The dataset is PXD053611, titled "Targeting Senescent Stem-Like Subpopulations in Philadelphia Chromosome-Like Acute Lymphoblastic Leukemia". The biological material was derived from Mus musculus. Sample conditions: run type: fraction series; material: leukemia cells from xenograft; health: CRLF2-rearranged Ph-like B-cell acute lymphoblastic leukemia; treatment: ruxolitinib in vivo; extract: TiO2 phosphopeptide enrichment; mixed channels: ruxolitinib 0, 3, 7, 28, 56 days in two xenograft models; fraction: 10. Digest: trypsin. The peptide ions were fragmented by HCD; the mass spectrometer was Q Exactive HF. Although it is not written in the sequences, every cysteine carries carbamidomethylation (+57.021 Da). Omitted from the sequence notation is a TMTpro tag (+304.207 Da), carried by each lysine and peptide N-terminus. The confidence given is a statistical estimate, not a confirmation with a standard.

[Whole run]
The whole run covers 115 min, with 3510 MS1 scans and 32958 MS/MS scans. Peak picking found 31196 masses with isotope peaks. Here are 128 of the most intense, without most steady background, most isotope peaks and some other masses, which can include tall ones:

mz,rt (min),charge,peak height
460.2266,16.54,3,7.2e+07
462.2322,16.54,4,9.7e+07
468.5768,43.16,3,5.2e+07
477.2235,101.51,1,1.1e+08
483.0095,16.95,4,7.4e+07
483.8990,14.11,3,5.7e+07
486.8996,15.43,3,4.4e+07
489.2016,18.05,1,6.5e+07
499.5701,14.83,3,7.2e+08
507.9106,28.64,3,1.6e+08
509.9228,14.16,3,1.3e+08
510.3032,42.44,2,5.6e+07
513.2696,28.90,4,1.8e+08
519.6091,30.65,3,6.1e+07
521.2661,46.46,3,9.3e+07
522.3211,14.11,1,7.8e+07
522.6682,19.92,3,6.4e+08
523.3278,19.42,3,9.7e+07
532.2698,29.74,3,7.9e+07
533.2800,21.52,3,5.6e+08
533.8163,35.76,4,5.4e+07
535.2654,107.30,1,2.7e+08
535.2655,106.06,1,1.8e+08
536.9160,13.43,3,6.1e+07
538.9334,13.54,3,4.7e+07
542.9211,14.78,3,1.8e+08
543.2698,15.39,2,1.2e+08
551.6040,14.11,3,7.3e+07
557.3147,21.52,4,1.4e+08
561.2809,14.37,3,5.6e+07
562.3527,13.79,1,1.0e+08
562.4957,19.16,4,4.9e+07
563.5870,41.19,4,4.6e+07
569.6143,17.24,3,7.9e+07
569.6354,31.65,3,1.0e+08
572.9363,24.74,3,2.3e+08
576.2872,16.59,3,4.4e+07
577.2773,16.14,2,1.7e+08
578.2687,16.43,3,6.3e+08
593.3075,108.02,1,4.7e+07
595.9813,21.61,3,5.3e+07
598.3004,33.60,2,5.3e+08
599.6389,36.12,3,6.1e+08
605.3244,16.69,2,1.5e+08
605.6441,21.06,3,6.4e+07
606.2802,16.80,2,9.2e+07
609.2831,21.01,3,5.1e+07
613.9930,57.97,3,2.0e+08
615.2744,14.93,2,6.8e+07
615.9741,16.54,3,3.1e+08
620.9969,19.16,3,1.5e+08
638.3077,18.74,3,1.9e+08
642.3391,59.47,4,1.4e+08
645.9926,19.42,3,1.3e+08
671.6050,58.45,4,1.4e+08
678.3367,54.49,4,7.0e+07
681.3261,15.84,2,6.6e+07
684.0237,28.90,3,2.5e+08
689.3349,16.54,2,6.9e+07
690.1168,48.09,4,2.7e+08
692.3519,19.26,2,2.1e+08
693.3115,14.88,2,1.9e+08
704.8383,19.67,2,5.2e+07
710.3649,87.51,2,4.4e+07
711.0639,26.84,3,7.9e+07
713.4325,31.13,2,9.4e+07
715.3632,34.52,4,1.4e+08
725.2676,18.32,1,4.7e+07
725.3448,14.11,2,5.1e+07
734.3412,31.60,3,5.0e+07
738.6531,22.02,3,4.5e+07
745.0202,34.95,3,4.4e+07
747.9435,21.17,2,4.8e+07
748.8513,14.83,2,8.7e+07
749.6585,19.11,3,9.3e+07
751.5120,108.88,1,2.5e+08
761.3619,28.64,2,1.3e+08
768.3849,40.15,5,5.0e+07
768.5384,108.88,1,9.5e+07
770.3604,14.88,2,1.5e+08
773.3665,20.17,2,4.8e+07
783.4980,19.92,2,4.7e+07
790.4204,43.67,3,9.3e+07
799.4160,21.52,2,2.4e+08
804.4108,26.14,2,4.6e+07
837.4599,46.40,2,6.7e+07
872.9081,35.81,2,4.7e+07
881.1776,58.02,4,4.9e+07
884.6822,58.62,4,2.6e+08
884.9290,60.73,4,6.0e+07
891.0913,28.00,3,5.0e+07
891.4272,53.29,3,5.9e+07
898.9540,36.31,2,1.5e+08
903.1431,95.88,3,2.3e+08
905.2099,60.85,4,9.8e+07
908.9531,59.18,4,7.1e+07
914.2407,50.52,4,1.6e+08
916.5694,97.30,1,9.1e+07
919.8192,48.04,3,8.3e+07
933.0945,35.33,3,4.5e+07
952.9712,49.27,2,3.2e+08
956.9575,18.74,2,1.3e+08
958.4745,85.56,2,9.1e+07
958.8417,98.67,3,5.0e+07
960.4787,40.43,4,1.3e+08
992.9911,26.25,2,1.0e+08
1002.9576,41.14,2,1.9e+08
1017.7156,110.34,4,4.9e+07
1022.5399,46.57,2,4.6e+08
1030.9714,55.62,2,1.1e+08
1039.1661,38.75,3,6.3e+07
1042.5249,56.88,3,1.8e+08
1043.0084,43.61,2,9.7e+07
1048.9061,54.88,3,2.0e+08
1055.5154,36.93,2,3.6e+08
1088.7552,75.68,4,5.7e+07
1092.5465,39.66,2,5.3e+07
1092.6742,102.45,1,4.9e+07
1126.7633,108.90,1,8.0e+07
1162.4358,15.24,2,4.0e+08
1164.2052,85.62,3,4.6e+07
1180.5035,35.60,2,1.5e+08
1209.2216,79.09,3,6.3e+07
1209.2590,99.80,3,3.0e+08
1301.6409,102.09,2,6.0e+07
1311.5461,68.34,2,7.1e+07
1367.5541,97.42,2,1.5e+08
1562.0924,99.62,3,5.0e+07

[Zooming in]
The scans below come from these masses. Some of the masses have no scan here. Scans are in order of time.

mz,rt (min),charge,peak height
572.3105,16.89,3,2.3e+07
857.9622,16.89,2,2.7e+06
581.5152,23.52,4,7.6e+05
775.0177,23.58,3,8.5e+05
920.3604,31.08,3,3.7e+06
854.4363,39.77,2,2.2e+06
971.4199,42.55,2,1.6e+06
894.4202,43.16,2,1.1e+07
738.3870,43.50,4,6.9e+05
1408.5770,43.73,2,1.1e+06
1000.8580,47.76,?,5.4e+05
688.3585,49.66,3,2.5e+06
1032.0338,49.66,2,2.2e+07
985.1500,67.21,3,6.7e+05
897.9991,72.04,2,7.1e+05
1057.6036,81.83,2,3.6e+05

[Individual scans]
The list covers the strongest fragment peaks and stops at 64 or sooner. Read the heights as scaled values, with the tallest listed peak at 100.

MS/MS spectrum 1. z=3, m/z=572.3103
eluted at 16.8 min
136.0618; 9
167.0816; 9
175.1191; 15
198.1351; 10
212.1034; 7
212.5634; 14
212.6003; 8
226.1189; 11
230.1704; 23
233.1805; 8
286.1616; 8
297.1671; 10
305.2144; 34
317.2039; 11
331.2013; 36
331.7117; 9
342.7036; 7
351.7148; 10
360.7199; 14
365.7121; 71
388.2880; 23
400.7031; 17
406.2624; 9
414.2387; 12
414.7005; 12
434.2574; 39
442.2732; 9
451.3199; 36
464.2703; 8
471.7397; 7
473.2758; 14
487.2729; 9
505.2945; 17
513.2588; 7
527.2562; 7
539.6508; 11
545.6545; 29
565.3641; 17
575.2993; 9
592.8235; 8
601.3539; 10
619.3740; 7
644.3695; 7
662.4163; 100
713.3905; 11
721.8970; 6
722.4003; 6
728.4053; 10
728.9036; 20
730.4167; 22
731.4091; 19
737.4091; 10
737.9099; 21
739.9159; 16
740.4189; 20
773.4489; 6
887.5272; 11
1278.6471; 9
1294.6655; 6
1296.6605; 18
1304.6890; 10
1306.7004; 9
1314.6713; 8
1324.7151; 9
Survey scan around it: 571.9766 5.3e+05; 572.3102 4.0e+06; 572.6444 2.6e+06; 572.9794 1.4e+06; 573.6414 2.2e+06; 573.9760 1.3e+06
Assignments: y1 (451.3199) | y2 (565.3641) | y3 (662.4163) | y3++ (331.7117) | y5 (887.5272) | b1 (434.2574) | b2 (505.2945) | b3++ (331.2013) | b4++ (414.7005) | b6++ (527.2562) | y4-NH3 (773.4489) | b3-NH3 (644.3695) | b4-H3PO4 (730.4167) | b4-H3PO4++ (365.7121) | b5-H3PO4++ (414.2387) | a1 (406.2624) | prec-H3PO4+++ (539.6508) | internal PN (212.1034) | internal PQ (226.1189) | cleaved tag (305.2144)
Candidate: EARS[Phospho]PQPNK (prob. 0.99)

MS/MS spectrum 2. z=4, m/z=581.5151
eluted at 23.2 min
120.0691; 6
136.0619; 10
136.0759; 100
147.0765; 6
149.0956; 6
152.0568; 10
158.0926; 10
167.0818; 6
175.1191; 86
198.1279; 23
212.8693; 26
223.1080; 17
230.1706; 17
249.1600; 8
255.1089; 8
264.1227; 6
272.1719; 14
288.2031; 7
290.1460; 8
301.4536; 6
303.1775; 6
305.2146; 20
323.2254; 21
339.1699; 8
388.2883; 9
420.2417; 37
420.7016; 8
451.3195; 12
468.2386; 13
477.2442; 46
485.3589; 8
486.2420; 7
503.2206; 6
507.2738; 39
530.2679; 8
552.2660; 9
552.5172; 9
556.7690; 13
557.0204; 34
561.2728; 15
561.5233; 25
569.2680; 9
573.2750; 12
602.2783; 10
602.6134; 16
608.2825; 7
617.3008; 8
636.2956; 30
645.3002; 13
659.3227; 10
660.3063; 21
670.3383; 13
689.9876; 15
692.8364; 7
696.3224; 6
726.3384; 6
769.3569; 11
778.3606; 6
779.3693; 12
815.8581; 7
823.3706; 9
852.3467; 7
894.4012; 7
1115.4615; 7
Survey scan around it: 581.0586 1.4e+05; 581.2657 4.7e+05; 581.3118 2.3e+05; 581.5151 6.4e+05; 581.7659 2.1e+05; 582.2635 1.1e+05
Assignments: y1 (175.1191) | y2 (290.1460) | y6++ (339.1699) | y7++ (420.7016) | y8++ (477.2442) | b1 (420.2417) | b2 (507.2738) | b3 (670.3383) | y1-NH3 (158.0926) | y4-NH3 (486.2420) | y5-NH3 (573.2750) | y6-H2O (659.3227) | y6-NH3 (660.3063) | y8-H2O++ (468.2386) | y10-H3PO4++ (569.2680) | b9-H3PO4++ (636.2956) | b10-H3PO4++ (692.8364) | prec-H3PO4++++ (556.7690) | imm Y (136.0759) | cleaved tag (305.2146) | prec-H3PO4++++ 13C (557.0204)
Candidate: DSYSSSRS[Phospho]DLYSSGRDR at M+1 (prob. 0.65); alternatively DSYS[Phospho]SSRSDLYSSGRDR at M+1 (prob. 0.10); alternatively DSYSS[Phospho]SRSDLYSSGRDR at M+1 (prob. 0.10); alternatively DSYSSS[Phospho]RSDLYSSGRDR at M+1 (prob. 0.10)
Too few site-determining ions to place the modification firmly.

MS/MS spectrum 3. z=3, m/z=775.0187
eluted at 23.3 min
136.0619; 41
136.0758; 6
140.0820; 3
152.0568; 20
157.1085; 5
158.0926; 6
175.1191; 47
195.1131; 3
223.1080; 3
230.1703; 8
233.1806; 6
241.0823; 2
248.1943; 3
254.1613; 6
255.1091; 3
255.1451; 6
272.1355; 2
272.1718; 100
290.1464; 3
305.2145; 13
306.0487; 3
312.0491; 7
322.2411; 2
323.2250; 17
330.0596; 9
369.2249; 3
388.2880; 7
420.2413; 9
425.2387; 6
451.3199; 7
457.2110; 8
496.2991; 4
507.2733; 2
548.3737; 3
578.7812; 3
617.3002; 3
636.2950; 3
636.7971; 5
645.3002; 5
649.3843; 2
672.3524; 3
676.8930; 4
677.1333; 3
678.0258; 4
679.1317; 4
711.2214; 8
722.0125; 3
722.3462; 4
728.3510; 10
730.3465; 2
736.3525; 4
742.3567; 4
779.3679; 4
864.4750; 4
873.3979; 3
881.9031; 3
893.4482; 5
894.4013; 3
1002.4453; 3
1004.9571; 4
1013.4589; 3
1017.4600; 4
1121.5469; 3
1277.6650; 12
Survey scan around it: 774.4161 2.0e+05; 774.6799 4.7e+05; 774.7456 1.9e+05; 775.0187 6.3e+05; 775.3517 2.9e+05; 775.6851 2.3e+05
Assignments: y1 (175.1191) | y2 (290.1464) | b1 (420.2413) | b2 (507.2733) | y1-H2O (157.1085) | y1-NH3 (158.0926) | y2-H2O (272.1355) | b8-H3PO4++ (578.7812) | b9-H3PO4++ (636.2950) | imm Y (136.0758) | cleaved tag (305.2145) | b9-H3PO4++ 13C (636.7971)
Candidate: DSYSSSRS[Phospho]DLYSSGRDR at M+1 (prob. 0.20); alternatively DSYSSSRSDLYSS[Phospho]GRDR at M+1 (prob. 0.10); alternatively DSYS[Phospho]SSRSDLYSSGRDR at M+1 (prob. 0.10); alternatively DSYSSSRSDLYS[Phospho]SGRDR at M+1 (prob. 0.10)
Too few site-determining ions to place the modification firmly.

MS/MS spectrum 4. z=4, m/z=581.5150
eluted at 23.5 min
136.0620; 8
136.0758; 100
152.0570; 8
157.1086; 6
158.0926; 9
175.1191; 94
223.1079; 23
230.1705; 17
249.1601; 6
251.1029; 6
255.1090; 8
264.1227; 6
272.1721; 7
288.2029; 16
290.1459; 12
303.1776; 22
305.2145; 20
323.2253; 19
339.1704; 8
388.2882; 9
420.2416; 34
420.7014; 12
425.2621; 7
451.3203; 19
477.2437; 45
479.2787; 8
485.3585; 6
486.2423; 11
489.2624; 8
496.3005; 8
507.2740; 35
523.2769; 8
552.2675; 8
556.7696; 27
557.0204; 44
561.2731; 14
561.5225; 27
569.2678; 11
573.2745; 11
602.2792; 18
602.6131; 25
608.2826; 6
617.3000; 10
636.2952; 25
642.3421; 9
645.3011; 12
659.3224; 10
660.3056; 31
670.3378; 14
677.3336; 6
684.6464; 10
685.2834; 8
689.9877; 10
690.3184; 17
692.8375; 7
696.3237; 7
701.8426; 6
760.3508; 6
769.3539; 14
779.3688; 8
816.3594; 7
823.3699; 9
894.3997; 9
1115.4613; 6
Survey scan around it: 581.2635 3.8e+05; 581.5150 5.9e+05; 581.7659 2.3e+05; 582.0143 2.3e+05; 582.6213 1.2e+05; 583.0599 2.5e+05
Assignments: y1 (175.1191) | y2 (290.1459) | y6 (677.3336) | y6++ (339.1704) | y7++ (420.7014) | y8++ (477.2437) | b1 (420.2416) | b2 (507.2740) | b3 (670.3378) | b9++ (685.2834) | y1-H2O (157.1086) | y1-NH3 (158.0926) | y4-NH3 (486.2423) | y5-NH3 (573.2745) | y6-H2O (659.3224) | y6-NH3 (660.3056) | y10-H3PO4++ (569.2678) | b2-H2O (489.2624) | b9-H3PO4++ (636.2952) | b10-H3PO4++ (692.8375) | a2 (479.2787) | a3 (642.3421) | prec-H3PO4++++ (556.7696) | internal SY-CO (223.1079) | internal SY (251.1029) | imm Y (136.0758) | cleaved tag (305.2145) | prec-H3PO4++++ 13C (557.0204)
Candidate: DSYSSSRS[Phospho]DLYSSGRDR at M+1 (prob. 0.60); alternatively DSYS[Phospho]SSRSDLYSSGRDR at M+1 (prob. 0.15); alternatively DSYSS[Phospho]SRSDLYSSGRDR at M+1 (prob. 0.15); alternatively DSYSSS[Phospho]RSDLYSSGRDR at M+1 (prob. 0.10)
Too few site-determining ions to place the modification firmly.

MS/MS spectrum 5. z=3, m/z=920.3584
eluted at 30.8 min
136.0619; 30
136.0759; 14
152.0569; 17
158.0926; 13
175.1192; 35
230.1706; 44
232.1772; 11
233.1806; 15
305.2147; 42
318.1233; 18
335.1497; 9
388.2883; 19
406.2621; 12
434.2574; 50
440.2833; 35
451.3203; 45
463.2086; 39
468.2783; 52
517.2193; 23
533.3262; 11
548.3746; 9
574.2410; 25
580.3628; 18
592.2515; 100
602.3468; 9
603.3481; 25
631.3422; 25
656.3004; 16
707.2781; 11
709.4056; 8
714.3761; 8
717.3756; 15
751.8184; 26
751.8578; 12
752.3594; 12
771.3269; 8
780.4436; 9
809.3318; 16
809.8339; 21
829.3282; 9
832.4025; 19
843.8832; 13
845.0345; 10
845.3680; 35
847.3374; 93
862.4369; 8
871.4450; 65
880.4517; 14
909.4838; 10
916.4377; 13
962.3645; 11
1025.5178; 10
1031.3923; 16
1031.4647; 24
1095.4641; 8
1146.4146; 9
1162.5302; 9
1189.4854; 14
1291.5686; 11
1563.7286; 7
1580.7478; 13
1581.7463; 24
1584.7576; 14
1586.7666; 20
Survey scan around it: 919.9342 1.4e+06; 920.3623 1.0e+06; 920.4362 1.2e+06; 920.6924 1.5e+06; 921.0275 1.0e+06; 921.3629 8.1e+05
Assignments: y1 (175.1192) | y2 (335.1497) | y3 (463.2086) | y4 (592.2515) | y5 (707.2781) | b1 (468.2783) | b2 (631.3422) | b6 (1095.4641) | y1-NH3 (158.0926) | y2-NH3 (318.1233) | y4-H2O (574.2410) | y7-CH4SO (847.3374) | y8-CH4SO (962.3645) | b3-CH4SO (714.3761) | b5-CH4SO (916.4377) | b6-CH4SO (1031.4647) | a1 (440.2833) | a2 (603.3481) | imm Y (136.0759) | cleaved tag (305.2147)
Candidate: YYM[Oxidation]SDDISRDS[Phospho]DGM[Oxidation]DEQCR (prob. 0.55); alternatively YYM[Oxidation]SDDIS[Phospho]RDSDGM[Oxidation]DEQCR (prob. 0.25); alternatively YYM[Oxidation]S[Phospho]DDISRDSDGM[Oxidation]DEQCR (prob. 0.05)
Too few site-determining ions to place the modification firmly.

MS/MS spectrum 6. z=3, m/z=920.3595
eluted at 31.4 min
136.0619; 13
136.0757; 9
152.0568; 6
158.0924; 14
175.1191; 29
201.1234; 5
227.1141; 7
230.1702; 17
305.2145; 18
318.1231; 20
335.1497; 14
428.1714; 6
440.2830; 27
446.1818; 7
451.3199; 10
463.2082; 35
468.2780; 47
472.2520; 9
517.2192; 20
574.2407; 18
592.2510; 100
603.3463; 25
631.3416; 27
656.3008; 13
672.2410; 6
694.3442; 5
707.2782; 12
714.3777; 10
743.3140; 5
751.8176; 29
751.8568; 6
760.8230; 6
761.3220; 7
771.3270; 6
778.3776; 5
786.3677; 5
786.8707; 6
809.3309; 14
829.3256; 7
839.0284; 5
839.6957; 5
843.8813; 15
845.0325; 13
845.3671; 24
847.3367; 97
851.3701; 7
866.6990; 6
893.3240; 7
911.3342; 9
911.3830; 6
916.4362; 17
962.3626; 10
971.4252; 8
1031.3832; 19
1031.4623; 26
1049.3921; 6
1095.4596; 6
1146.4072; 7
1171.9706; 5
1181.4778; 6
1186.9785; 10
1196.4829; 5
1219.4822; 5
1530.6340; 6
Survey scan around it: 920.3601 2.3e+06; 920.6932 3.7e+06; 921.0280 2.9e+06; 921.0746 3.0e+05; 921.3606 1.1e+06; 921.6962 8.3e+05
Assignments: y1 (175.1191) | y2 (335.1497) | y3 (463.2082) | y4 (592.2510) | y5 (707.2782) | y7 (911.3342) | y18++ (1146.4072) | b1 (468.2780) | b2 (631.3416) | b3 (778.3776) | b6 (1095.4596) | y1-NH3 (158.0924) | y2-NH3 (318.1231) | y3-NH3 (446.1818) | y4-H2O (574.2407) | y7-CH4SO (847.3367) | y7-H2O (893.3240) | y8-CH4SO (962.3626) | b3-CH4SO (714.3777) | b5-CH4SO (916.4362) | b6-CH4SO (1031.4623) | a1 (440.2830) | a2 (603.3463) | internal IS (201.1234) | internal DISR (472.2520) | imm Y (136.0757) | cleaved tag (305.2145)
Candidate: YYM[Oxidation]SDDISRDS[Phospho]DGM[Oxidation]DEQCR (prob. 0.55); alternatively YYM[Oxidation]SDDIS[Phospho]RDSDGM[Oxidation]DEQCR (prob. 0.35); alternatively YYM[Oxidation]S[Phospho]DDISRDSDGM[Oxidation]DEQCR (prob. 0.10)
Too few site-determining ions to place the modification firmly.

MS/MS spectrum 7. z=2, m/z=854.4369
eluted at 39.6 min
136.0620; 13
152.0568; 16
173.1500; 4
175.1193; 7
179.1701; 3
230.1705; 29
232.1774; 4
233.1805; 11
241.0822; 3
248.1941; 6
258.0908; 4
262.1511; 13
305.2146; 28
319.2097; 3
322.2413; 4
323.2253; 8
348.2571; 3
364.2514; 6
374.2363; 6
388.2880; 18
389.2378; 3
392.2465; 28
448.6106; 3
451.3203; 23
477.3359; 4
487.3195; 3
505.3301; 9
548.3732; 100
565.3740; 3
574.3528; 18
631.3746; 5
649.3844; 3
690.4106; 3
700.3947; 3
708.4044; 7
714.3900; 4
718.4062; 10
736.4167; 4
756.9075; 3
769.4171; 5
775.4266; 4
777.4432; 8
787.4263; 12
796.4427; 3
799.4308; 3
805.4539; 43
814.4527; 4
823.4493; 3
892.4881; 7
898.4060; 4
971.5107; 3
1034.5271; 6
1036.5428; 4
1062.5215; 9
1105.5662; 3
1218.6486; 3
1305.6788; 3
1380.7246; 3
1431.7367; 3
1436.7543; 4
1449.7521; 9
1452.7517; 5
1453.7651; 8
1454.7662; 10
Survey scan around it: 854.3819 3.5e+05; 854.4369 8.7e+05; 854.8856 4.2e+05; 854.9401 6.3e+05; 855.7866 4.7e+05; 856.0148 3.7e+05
Assignments: y1 (451.3203) | y2 (548.3732) | y3 (708.4044) | y4 (805.4539) | y5 (892.4881) | y7 (1036.5428) | b1 (392.2465) | b2 (505.3301) | y8-H3PO4 (1105.5662) | y9-H3PO4 (1218.6486) | b2-H2O (487.3195) | b3-H3PO4 (574.3528) | b4-H3PO4 (631.3746) | b5-H3PO4 (718.4062) | b8-H3PO4 (1062.5215) | a1 (364.2514) | a2 (477.3359) | internal PC (258.0908) | cleaved tag (305.2146)
Candidate: SLS[Phospho]GSSPCPK (prob. 0.85); alternatively SLSGSS[Phospho]PCPK (prob. 0.10)
Too few site-determining ions to place the modification firmly.

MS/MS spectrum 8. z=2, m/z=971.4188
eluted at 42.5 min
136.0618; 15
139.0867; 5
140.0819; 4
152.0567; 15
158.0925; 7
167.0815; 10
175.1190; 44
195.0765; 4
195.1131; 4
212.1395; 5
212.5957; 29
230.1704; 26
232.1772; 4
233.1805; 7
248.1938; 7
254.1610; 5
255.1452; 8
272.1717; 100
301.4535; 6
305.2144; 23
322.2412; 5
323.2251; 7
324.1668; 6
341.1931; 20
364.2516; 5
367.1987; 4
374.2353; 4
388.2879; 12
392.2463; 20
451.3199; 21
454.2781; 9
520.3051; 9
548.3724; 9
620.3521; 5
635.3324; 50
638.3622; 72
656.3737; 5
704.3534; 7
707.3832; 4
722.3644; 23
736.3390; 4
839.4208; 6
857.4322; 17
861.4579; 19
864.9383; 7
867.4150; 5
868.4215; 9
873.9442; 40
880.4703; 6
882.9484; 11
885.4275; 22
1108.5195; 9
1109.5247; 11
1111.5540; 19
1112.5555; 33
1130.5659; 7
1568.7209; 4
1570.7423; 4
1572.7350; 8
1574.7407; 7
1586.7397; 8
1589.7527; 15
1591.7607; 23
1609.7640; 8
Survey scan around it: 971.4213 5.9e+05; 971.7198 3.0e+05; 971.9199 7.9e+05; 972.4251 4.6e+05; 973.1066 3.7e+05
Assignments: y1 (175.1190) | y2 (272.1717) | y6 (736.3390) | b1 (392.2463) | b2 (520.3051) | b3 (635.3324) | b4 (722.3644) | b5 (885.4275) | y1-NH3 (158.0925) | y2-H2O (254.1610) | y2-NH3 (255.1452) | y3-H3PO4 (341.1931) | y4-H3PO4 (454.2781) | y6-H3PO4 (638.3622) | b4-H2O (704.3534) | b5-H2O (867.4150) | b8-H3PO4 (1108.5195) | a1 (364.2516) | a5 (857.4322) | cleaved tag (305.2144) | b8-H3PO4 13C (1109.5247)
Candidate: SQDSYPGS[Phospho]PSLS[Phospho]PR (prob. 0.99)

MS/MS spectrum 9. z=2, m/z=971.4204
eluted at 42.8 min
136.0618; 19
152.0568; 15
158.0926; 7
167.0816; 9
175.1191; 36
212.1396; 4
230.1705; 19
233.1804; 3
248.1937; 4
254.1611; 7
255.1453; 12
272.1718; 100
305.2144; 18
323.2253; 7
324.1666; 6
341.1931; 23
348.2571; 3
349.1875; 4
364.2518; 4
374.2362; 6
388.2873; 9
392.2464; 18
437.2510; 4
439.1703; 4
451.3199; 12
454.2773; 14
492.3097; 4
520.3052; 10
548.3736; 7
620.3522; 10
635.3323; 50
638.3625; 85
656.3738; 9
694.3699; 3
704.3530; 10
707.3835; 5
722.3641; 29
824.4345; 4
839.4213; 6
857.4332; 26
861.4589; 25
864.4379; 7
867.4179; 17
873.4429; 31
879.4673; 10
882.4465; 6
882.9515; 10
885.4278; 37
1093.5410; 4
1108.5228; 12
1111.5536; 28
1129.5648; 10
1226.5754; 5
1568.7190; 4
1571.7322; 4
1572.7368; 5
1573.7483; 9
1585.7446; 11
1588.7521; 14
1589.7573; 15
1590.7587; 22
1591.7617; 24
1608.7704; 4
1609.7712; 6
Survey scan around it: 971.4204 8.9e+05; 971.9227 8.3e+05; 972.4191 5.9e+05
Same precursor as scan 8 and at about the same time. The peaks in common include that scan's b1, b2, b3, b4, b5, y1 and y2.
Assignments: y1 (175.1191) | y2 (272.1718) | y3 (439.1703) | b1 (392.2464) | b2 (520.3052) | b3 (635.3323) | b4 (722.3641) | b5 (885.4278) | y1-NH3 (158.0926) | y2-H2O (254.1611) | y2-NH3 (255.1453) | y3-H3PO4 (341.1931) | y4-H3PO4 (454.2773) | y6-H3PO4 (638.3625) | b4-H2O (704.3530) | b5-H2O (867.4179) | b8-H3PO4 (1108.5228) | a1 (364.2518) | a2 (492.3097) | a4 (694.3699) | a5 (857.4332) | cleaved tag (305.2144)
Candidate: SQDSYPGS[Phospho]PSLS[Phospho]PR (prob. 0.99)

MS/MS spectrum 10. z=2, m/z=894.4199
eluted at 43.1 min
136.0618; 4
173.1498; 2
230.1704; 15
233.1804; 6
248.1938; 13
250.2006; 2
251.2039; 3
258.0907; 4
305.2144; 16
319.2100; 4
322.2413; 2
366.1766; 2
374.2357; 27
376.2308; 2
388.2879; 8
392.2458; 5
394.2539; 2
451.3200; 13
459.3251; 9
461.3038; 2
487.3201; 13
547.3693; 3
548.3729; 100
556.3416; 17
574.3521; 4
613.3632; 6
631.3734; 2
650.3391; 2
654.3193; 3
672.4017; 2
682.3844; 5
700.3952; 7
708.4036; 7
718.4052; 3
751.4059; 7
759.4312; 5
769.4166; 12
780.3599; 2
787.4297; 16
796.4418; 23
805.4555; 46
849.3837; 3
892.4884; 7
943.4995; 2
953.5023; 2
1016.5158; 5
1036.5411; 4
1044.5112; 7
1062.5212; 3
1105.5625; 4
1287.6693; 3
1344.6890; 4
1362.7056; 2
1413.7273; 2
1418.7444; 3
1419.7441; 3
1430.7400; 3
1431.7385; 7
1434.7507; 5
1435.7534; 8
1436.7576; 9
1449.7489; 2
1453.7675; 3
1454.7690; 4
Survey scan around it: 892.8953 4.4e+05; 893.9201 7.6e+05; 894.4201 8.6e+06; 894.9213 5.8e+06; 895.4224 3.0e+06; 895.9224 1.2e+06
Compared with scan 7, this peptide measures about 79.97 Da heavier. Shared peaks include scan 7's y1, y2, y3 and y4.
Assignments: y1 (451.3200) | y2 (548.3729) | y3 (708.4036) | y4 (805.4555) | y8-H3PO4 (1105.5625) | b2-H3PO4 (487.3201) | b3-H3PO4 (574.3521) | b3-H2O (654.3193) | b4-H3PO4 (631.3734) | b5-H3PO4 (718.4052) | cleaved tag (305.2144)
Candidate: S[Phospho]LSGSS[Phospho]PCPK (prob. 0.65); alternatively S[Phospho]LSGS[Phospho]SPCPK (prob. 0.30)
Too few site-determining ions to place the modification firmly.

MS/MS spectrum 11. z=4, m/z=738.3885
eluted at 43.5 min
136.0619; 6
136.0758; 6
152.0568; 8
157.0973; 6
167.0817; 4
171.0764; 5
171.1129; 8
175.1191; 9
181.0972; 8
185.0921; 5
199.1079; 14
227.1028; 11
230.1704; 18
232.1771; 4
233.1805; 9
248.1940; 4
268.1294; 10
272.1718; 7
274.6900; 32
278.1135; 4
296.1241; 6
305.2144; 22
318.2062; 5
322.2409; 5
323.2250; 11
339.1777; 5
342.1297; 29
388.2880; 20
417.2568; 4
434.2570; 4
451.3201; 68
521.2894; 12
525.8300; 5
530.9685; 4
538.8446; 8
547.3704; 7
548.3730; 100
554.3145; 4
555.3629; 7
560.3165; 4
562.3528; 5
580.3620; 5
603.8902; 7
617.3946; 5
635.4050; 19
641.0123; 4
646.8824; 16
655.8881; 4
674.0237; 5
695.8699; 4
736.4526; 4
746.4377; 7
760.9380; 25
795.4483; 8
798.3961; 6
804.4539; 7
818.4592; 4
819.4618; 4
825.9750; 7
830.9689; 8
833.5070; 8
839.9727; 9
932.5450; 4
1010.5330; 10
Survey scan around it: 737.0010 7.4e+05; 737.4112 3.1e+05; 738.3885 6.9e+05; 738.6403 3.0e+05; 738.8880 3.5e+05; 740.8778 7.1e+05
Assignments: y1 (451.3201) | y2 (548.3730) | y2++ (274.6900) | y3 (635.4050) | y3++ (318.2062) | y4 (736.4526) | y5 (833.5070) | y5++ (417.2568) | b6++ (695.8699) | y3-H2O (617.3946) | b4-H3PO4++ (538.8446) | b6-H3PO4++ (646.8824) | b8-H3PO4++ (760.9380) | b9-H3PO4++ (804.4539) | b10-H3PO4++ (839.9727) | b13-H3PO4++ (1010.5330) | internal SP-CO (157.0973) | internal SP-H2O (167.0817) | internal PT-CO (171.1129) | internal PT-H2O (181.0972) | internal SP (185.0921) | internal PT (199.1079) | internal PE (227.1028) | internal PED (342.1297) | cleaved tag (305.2144)
Candidate: RKNS[Phospho]TDLDSAPEDPTSPK (prob. 0.95)

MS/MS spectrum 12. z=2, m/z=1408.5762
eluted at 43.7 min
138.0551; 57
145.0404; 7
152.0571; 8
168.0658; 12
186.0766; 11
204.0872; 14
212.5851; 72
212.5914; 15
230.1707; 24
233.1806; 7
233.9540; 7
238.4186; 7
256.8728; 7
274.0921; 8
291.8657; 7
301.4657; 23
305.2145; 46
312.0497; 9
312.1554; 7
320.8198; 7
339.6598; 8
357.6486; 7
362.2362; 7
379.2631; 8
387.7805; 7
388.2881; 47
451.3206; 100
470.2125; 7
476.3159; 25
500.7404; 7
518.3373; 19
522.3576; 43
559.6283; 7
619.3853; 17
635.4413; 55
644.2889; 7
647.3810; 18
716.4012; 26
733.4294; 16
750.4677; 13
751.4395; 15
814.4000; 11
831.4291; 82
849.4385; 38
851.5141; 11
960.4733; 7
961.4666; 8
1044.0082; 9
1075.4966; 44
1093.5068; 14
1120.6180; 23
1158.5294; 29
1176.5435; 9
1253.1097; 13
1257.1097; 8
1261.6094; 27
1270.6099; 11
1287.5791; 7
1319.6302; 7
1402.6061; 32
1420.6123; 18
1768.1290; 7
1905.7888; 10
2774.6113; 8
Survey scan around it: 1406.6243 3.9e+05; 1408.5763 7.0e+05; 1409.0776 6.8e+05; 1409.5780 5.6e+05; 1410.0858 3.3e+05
Assignments: y1 (451.3206) | y2 (522.3576) | y3 (635.4413) | y4 (750.4677) | b1 (362.2362) | b2 (518.3373) | b3 (647.3810) | b5 (849.4385) | b7 (1093.5068) | b4-H2O (716.4012) | b5-H2O (831.4291) | b6-H2O (960.4733) | b7-H2O (1075.4966) | b8-H3PO4 (1176.5435) | b10-H3PO4 (1420.6123) | a3 (619.3853) | cleaved tag (305.2145)
Candidate: GRESDEDT[Phospho]EDAS[Phospho]ET[Phospho]DLAK (prob. 0.90)

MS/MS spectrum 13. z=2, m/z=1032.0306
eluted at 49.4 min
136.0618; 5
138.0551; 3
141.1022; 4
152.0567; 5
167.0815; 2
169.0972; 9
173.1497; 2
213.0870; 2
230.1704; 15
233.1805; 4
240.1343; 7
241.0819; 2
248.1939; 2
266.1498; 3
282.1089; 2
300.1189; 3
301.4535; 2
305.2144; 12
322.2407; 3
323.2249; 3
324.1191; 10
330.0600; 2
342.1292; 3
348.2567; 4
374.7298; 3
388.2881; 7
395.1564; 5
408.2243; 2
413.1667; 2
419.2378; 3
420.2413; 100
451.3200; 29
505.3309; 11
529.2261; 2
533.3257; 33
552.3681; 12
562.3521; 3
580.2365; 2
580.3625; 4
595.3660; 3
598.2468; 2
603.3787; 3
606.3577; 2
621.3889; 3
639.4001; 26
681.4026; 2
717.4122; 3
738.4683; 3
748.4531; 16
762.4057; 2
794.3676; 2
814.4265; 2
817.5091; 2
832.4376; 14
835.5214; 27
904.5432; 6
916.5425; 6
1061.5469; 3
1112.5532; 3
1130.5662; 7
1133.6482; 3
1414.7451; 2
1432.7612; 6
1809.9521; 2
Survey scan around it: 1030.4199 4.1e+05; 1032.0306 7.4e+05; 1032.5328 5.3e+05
Assignments: y1 (451.3200) | y2 (552.3681) | y3 (639.4001) | y4 (738.4683) | y5 (835.5214) | b1 (420.2413) | b2 (533.3257) | b4 (717.4122) | b5 (832.4376) | b7 (1061.5469) | y3-H2O (621.3889) | y5-H2O (817.5091) | y6-H3PO4 (904.5432) | y8-H3PO4 (1133.6482) | y11-H3PO4 (1432.7612) | b5-H2O (814.4265) | a2 (505.3309) | internal PSD-H2O (282.1089) | internal PSD (300.1189) | internal PSDTQ (529.2261) | cleaved tag (305.2144)
Candidate: DIPSDTQS[Phospho]PVSTK (prob. 0.95)

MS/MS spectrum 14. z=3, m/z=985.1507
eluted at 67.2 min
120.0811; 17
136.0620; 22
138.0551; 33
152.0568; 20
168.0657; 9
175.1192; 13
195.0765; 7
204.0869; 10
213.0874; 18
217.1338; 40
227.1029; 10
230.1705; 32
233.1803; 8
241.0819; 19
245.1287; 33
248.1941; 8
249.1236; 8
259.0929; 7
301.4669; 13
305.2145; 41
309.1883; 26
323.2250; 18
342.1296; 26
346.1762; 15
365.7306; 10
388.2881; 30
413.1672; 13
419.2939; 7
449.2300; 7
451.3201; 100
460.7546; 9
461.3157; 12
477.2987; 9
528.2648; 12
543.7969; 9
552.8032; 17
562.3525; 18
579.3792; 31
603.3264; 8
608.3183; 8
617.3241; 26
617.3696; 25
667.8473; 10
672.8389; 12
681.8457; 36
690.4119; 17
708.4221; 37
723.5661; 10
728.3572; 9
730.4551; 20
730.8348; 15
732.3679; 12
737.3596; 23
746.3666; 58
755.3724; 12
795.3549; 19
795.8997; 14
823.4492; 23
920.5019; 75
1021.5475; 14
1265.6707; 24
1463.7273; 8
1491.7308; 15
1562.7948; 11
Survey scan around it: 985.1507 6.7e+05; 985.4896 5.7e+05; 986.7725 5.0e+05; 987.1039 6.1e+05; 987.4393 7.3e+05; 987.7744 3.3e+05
Assignments: y1 (451.3201) | y2 (579.3792) | y3 (708.4221) | y4 (823.4492) | y5 (920.5019) | y5++ (460.7546) | y6 (1021.5475) | y8 (1265.6707) | b1 (461.3157) | b10++ (730.8348) | b11++ (795.3549) | y2-NH3 (562.3525) | y3-H2O (690.4119) | b3-H3PO4 (617.3696) | b3-H3PO4++ (309.1883) | b4-H3PO4 (730.4551) | b4-H3PO4++ (365.7306) | b5-H2O++ (449.2300) | b7-H2O++ (528.2648) | b8-H3PO4++ (552.8032) | b9-H3PO4++ (617.3241) | b10-H3PO4++ (681.8457) | b11-H3PO4 (1491.7308) | b11-H3PO4++ (746.3666) | b12-H3PO4++ (795.8997) | internal PD (213.0874) | internal PF-CO (217.1338) | internal EE-H2O (241.0819) | internal PF (245.1287) | internal FT (249.1236) | internal EE (259.0929) | internal PDE (342.1296) | internal PFT (346.1762) | imm F (120.0811) | cleaved tag (305.2145)
Candidate: RSS[Phospho]ISGTEEEEVPFTPDEQK (prob. 0.55); alternatively RS[Phospho]SISGTEEEEVPFTPDEQK (prob. 0.40)
Too few site-determining ions to place the modification firmly.

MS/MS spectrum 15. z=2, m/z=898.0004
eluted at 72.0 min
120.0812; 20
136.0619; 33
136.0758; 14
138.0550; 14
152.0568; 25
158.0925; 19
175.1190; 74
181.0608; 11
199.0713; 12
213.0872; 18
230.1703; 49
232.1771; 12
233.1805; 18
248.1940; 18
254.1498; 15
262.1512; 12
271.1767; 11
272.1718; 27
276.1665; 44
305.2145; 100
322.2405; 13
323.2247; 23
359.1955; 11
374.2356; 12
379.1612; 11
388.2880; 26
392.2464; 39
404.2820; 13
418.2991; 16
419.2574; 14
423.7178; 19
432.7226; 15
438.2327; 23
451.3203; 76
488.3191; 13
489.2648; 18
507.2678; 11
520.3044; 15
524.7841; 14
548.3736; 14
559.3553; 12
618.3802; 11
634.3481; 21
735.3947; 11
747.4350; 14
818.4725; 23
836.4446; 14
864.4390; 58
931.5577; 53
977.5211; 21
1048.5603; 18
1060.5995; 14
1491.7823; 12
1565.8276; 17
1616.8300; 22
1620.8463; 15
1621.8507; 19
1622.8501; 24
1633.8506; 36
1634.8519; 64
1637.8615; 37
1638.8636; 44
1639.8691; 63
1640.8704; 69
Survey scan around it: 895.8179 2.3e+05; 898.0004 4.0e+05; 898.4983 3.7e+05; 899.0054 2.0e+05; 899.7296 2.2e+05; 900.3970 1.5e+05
Assignments: y1 (175.1190) | y4 (488.3191) | y5 (559.3553) | y7 (747.4350) | y8 (818.4725) | y9 (931.5577) | y10 (1060.5995) | b1 (392.2464) | b2 (520.3044) | b3 (634.3481) | b4 (735.3947) | b5 (864.4390) | b6 (977.5211) | b7 (1048.5603) | y1-NH3 (158.0925) | y2-NH3 (271.1767) | a5 (836.4446) | cleaved tag (305.2145)
Candidate: SQNTELASTASLLR (prob. 0.99)

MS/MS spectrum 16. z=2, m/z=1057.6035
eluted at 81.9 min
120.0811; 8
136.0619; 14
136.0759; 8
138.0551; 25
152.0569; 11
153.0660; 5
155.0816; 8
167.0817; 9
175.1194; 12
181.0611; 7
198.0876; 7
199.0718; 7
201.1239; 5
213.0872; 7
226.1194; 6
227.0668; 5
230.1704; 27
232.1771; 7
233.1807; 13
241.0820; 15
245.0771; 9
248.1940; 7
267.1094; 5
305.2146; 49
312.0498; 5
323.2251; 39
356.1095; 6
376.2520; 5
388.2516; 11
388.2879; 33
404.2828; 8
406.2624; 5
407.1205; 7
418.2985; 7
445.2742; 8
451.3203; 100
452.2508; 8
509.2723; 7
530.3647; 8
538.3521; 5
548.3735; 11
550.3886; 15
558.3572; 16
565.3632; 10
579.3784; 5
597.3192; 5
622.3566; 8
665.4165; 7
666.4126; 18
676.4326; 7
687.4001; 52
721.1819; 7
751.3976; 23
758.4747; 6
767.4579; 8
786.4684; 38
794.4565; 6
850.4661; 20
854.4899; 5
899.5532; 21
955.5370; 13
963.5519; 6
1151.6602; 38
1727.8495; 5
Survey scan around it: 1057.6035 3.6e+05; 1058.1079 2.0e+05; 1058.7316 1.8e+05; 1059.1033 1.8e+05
Assignments: y1 (451.3203) | y2 (565.3632) | y3 (666.4126) | y4 (767.4579) | y5 (854.4899) | y6 (955.5370) | y8 (1151.6602) | b1 (452.2508) | b2 (509.2723) | b3 (622.3566) | b4 (751.3976) | b5 (850.4661) | b6 (963.5519) | b2-CH4SO (445.2742) | b3-CH4SO (558.3572) | b4-CH4SO (687.4001) | b5-CH4SO (786.4684) | b6-CH4SO (899.5532) | cleaved tag (305.2146)
Candidate: M[Oxidation]GLEVIPVTSTTNK (prob. 0.99)

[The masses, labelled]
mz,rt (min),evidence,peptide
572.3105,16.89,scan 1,EARS[Phospho]PQPNK
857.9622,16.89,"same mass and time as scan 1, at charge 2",EARS[Phospho]PQPNK
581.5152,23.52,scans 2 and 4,DSYSSSRS[Phospho]DLYSSGRDR at M+1 (site uncertain)
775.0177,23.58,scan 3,DSYSSSRS[Phospho]DLYSSGRDR at M+1 (only a guess)
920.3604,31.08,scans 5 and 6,YYM[Oxidation]SDDISRDS[Phospho]DGM[Oxidation]DEQCR (site uncertain)
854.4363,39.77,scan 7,SLS[Phospho]GSSPCPK (site uncertain)
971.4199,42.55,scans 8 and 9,SQDSYPGS[Phospho]PSLS[Phospho]PR
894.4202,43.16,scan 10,S[Phospho]LSGSS[Phospho]PCPK (site uncertain)
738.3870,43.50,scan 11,RKNS[Phospho]TDLDSAPEDPTSPK
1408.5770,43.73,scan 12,GRESDEDT[Phospho]EDAS[Phospho]ET[Phospho]DLAK
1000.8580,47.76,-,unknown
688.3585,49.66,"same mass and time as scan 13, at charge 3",DIPSDTQS[Phospho]PVSTK
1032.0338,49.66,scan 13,DIPSDTQS[Phospho]PVSTK
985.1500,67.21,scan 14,RSS[Phospho]ISGTEEEEVPFTPDEQK (site uncertain)
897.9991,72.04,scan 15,SQNTELASTASLLR
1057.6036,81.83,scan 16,M[Oxidation]GLEVIPVTSTTNK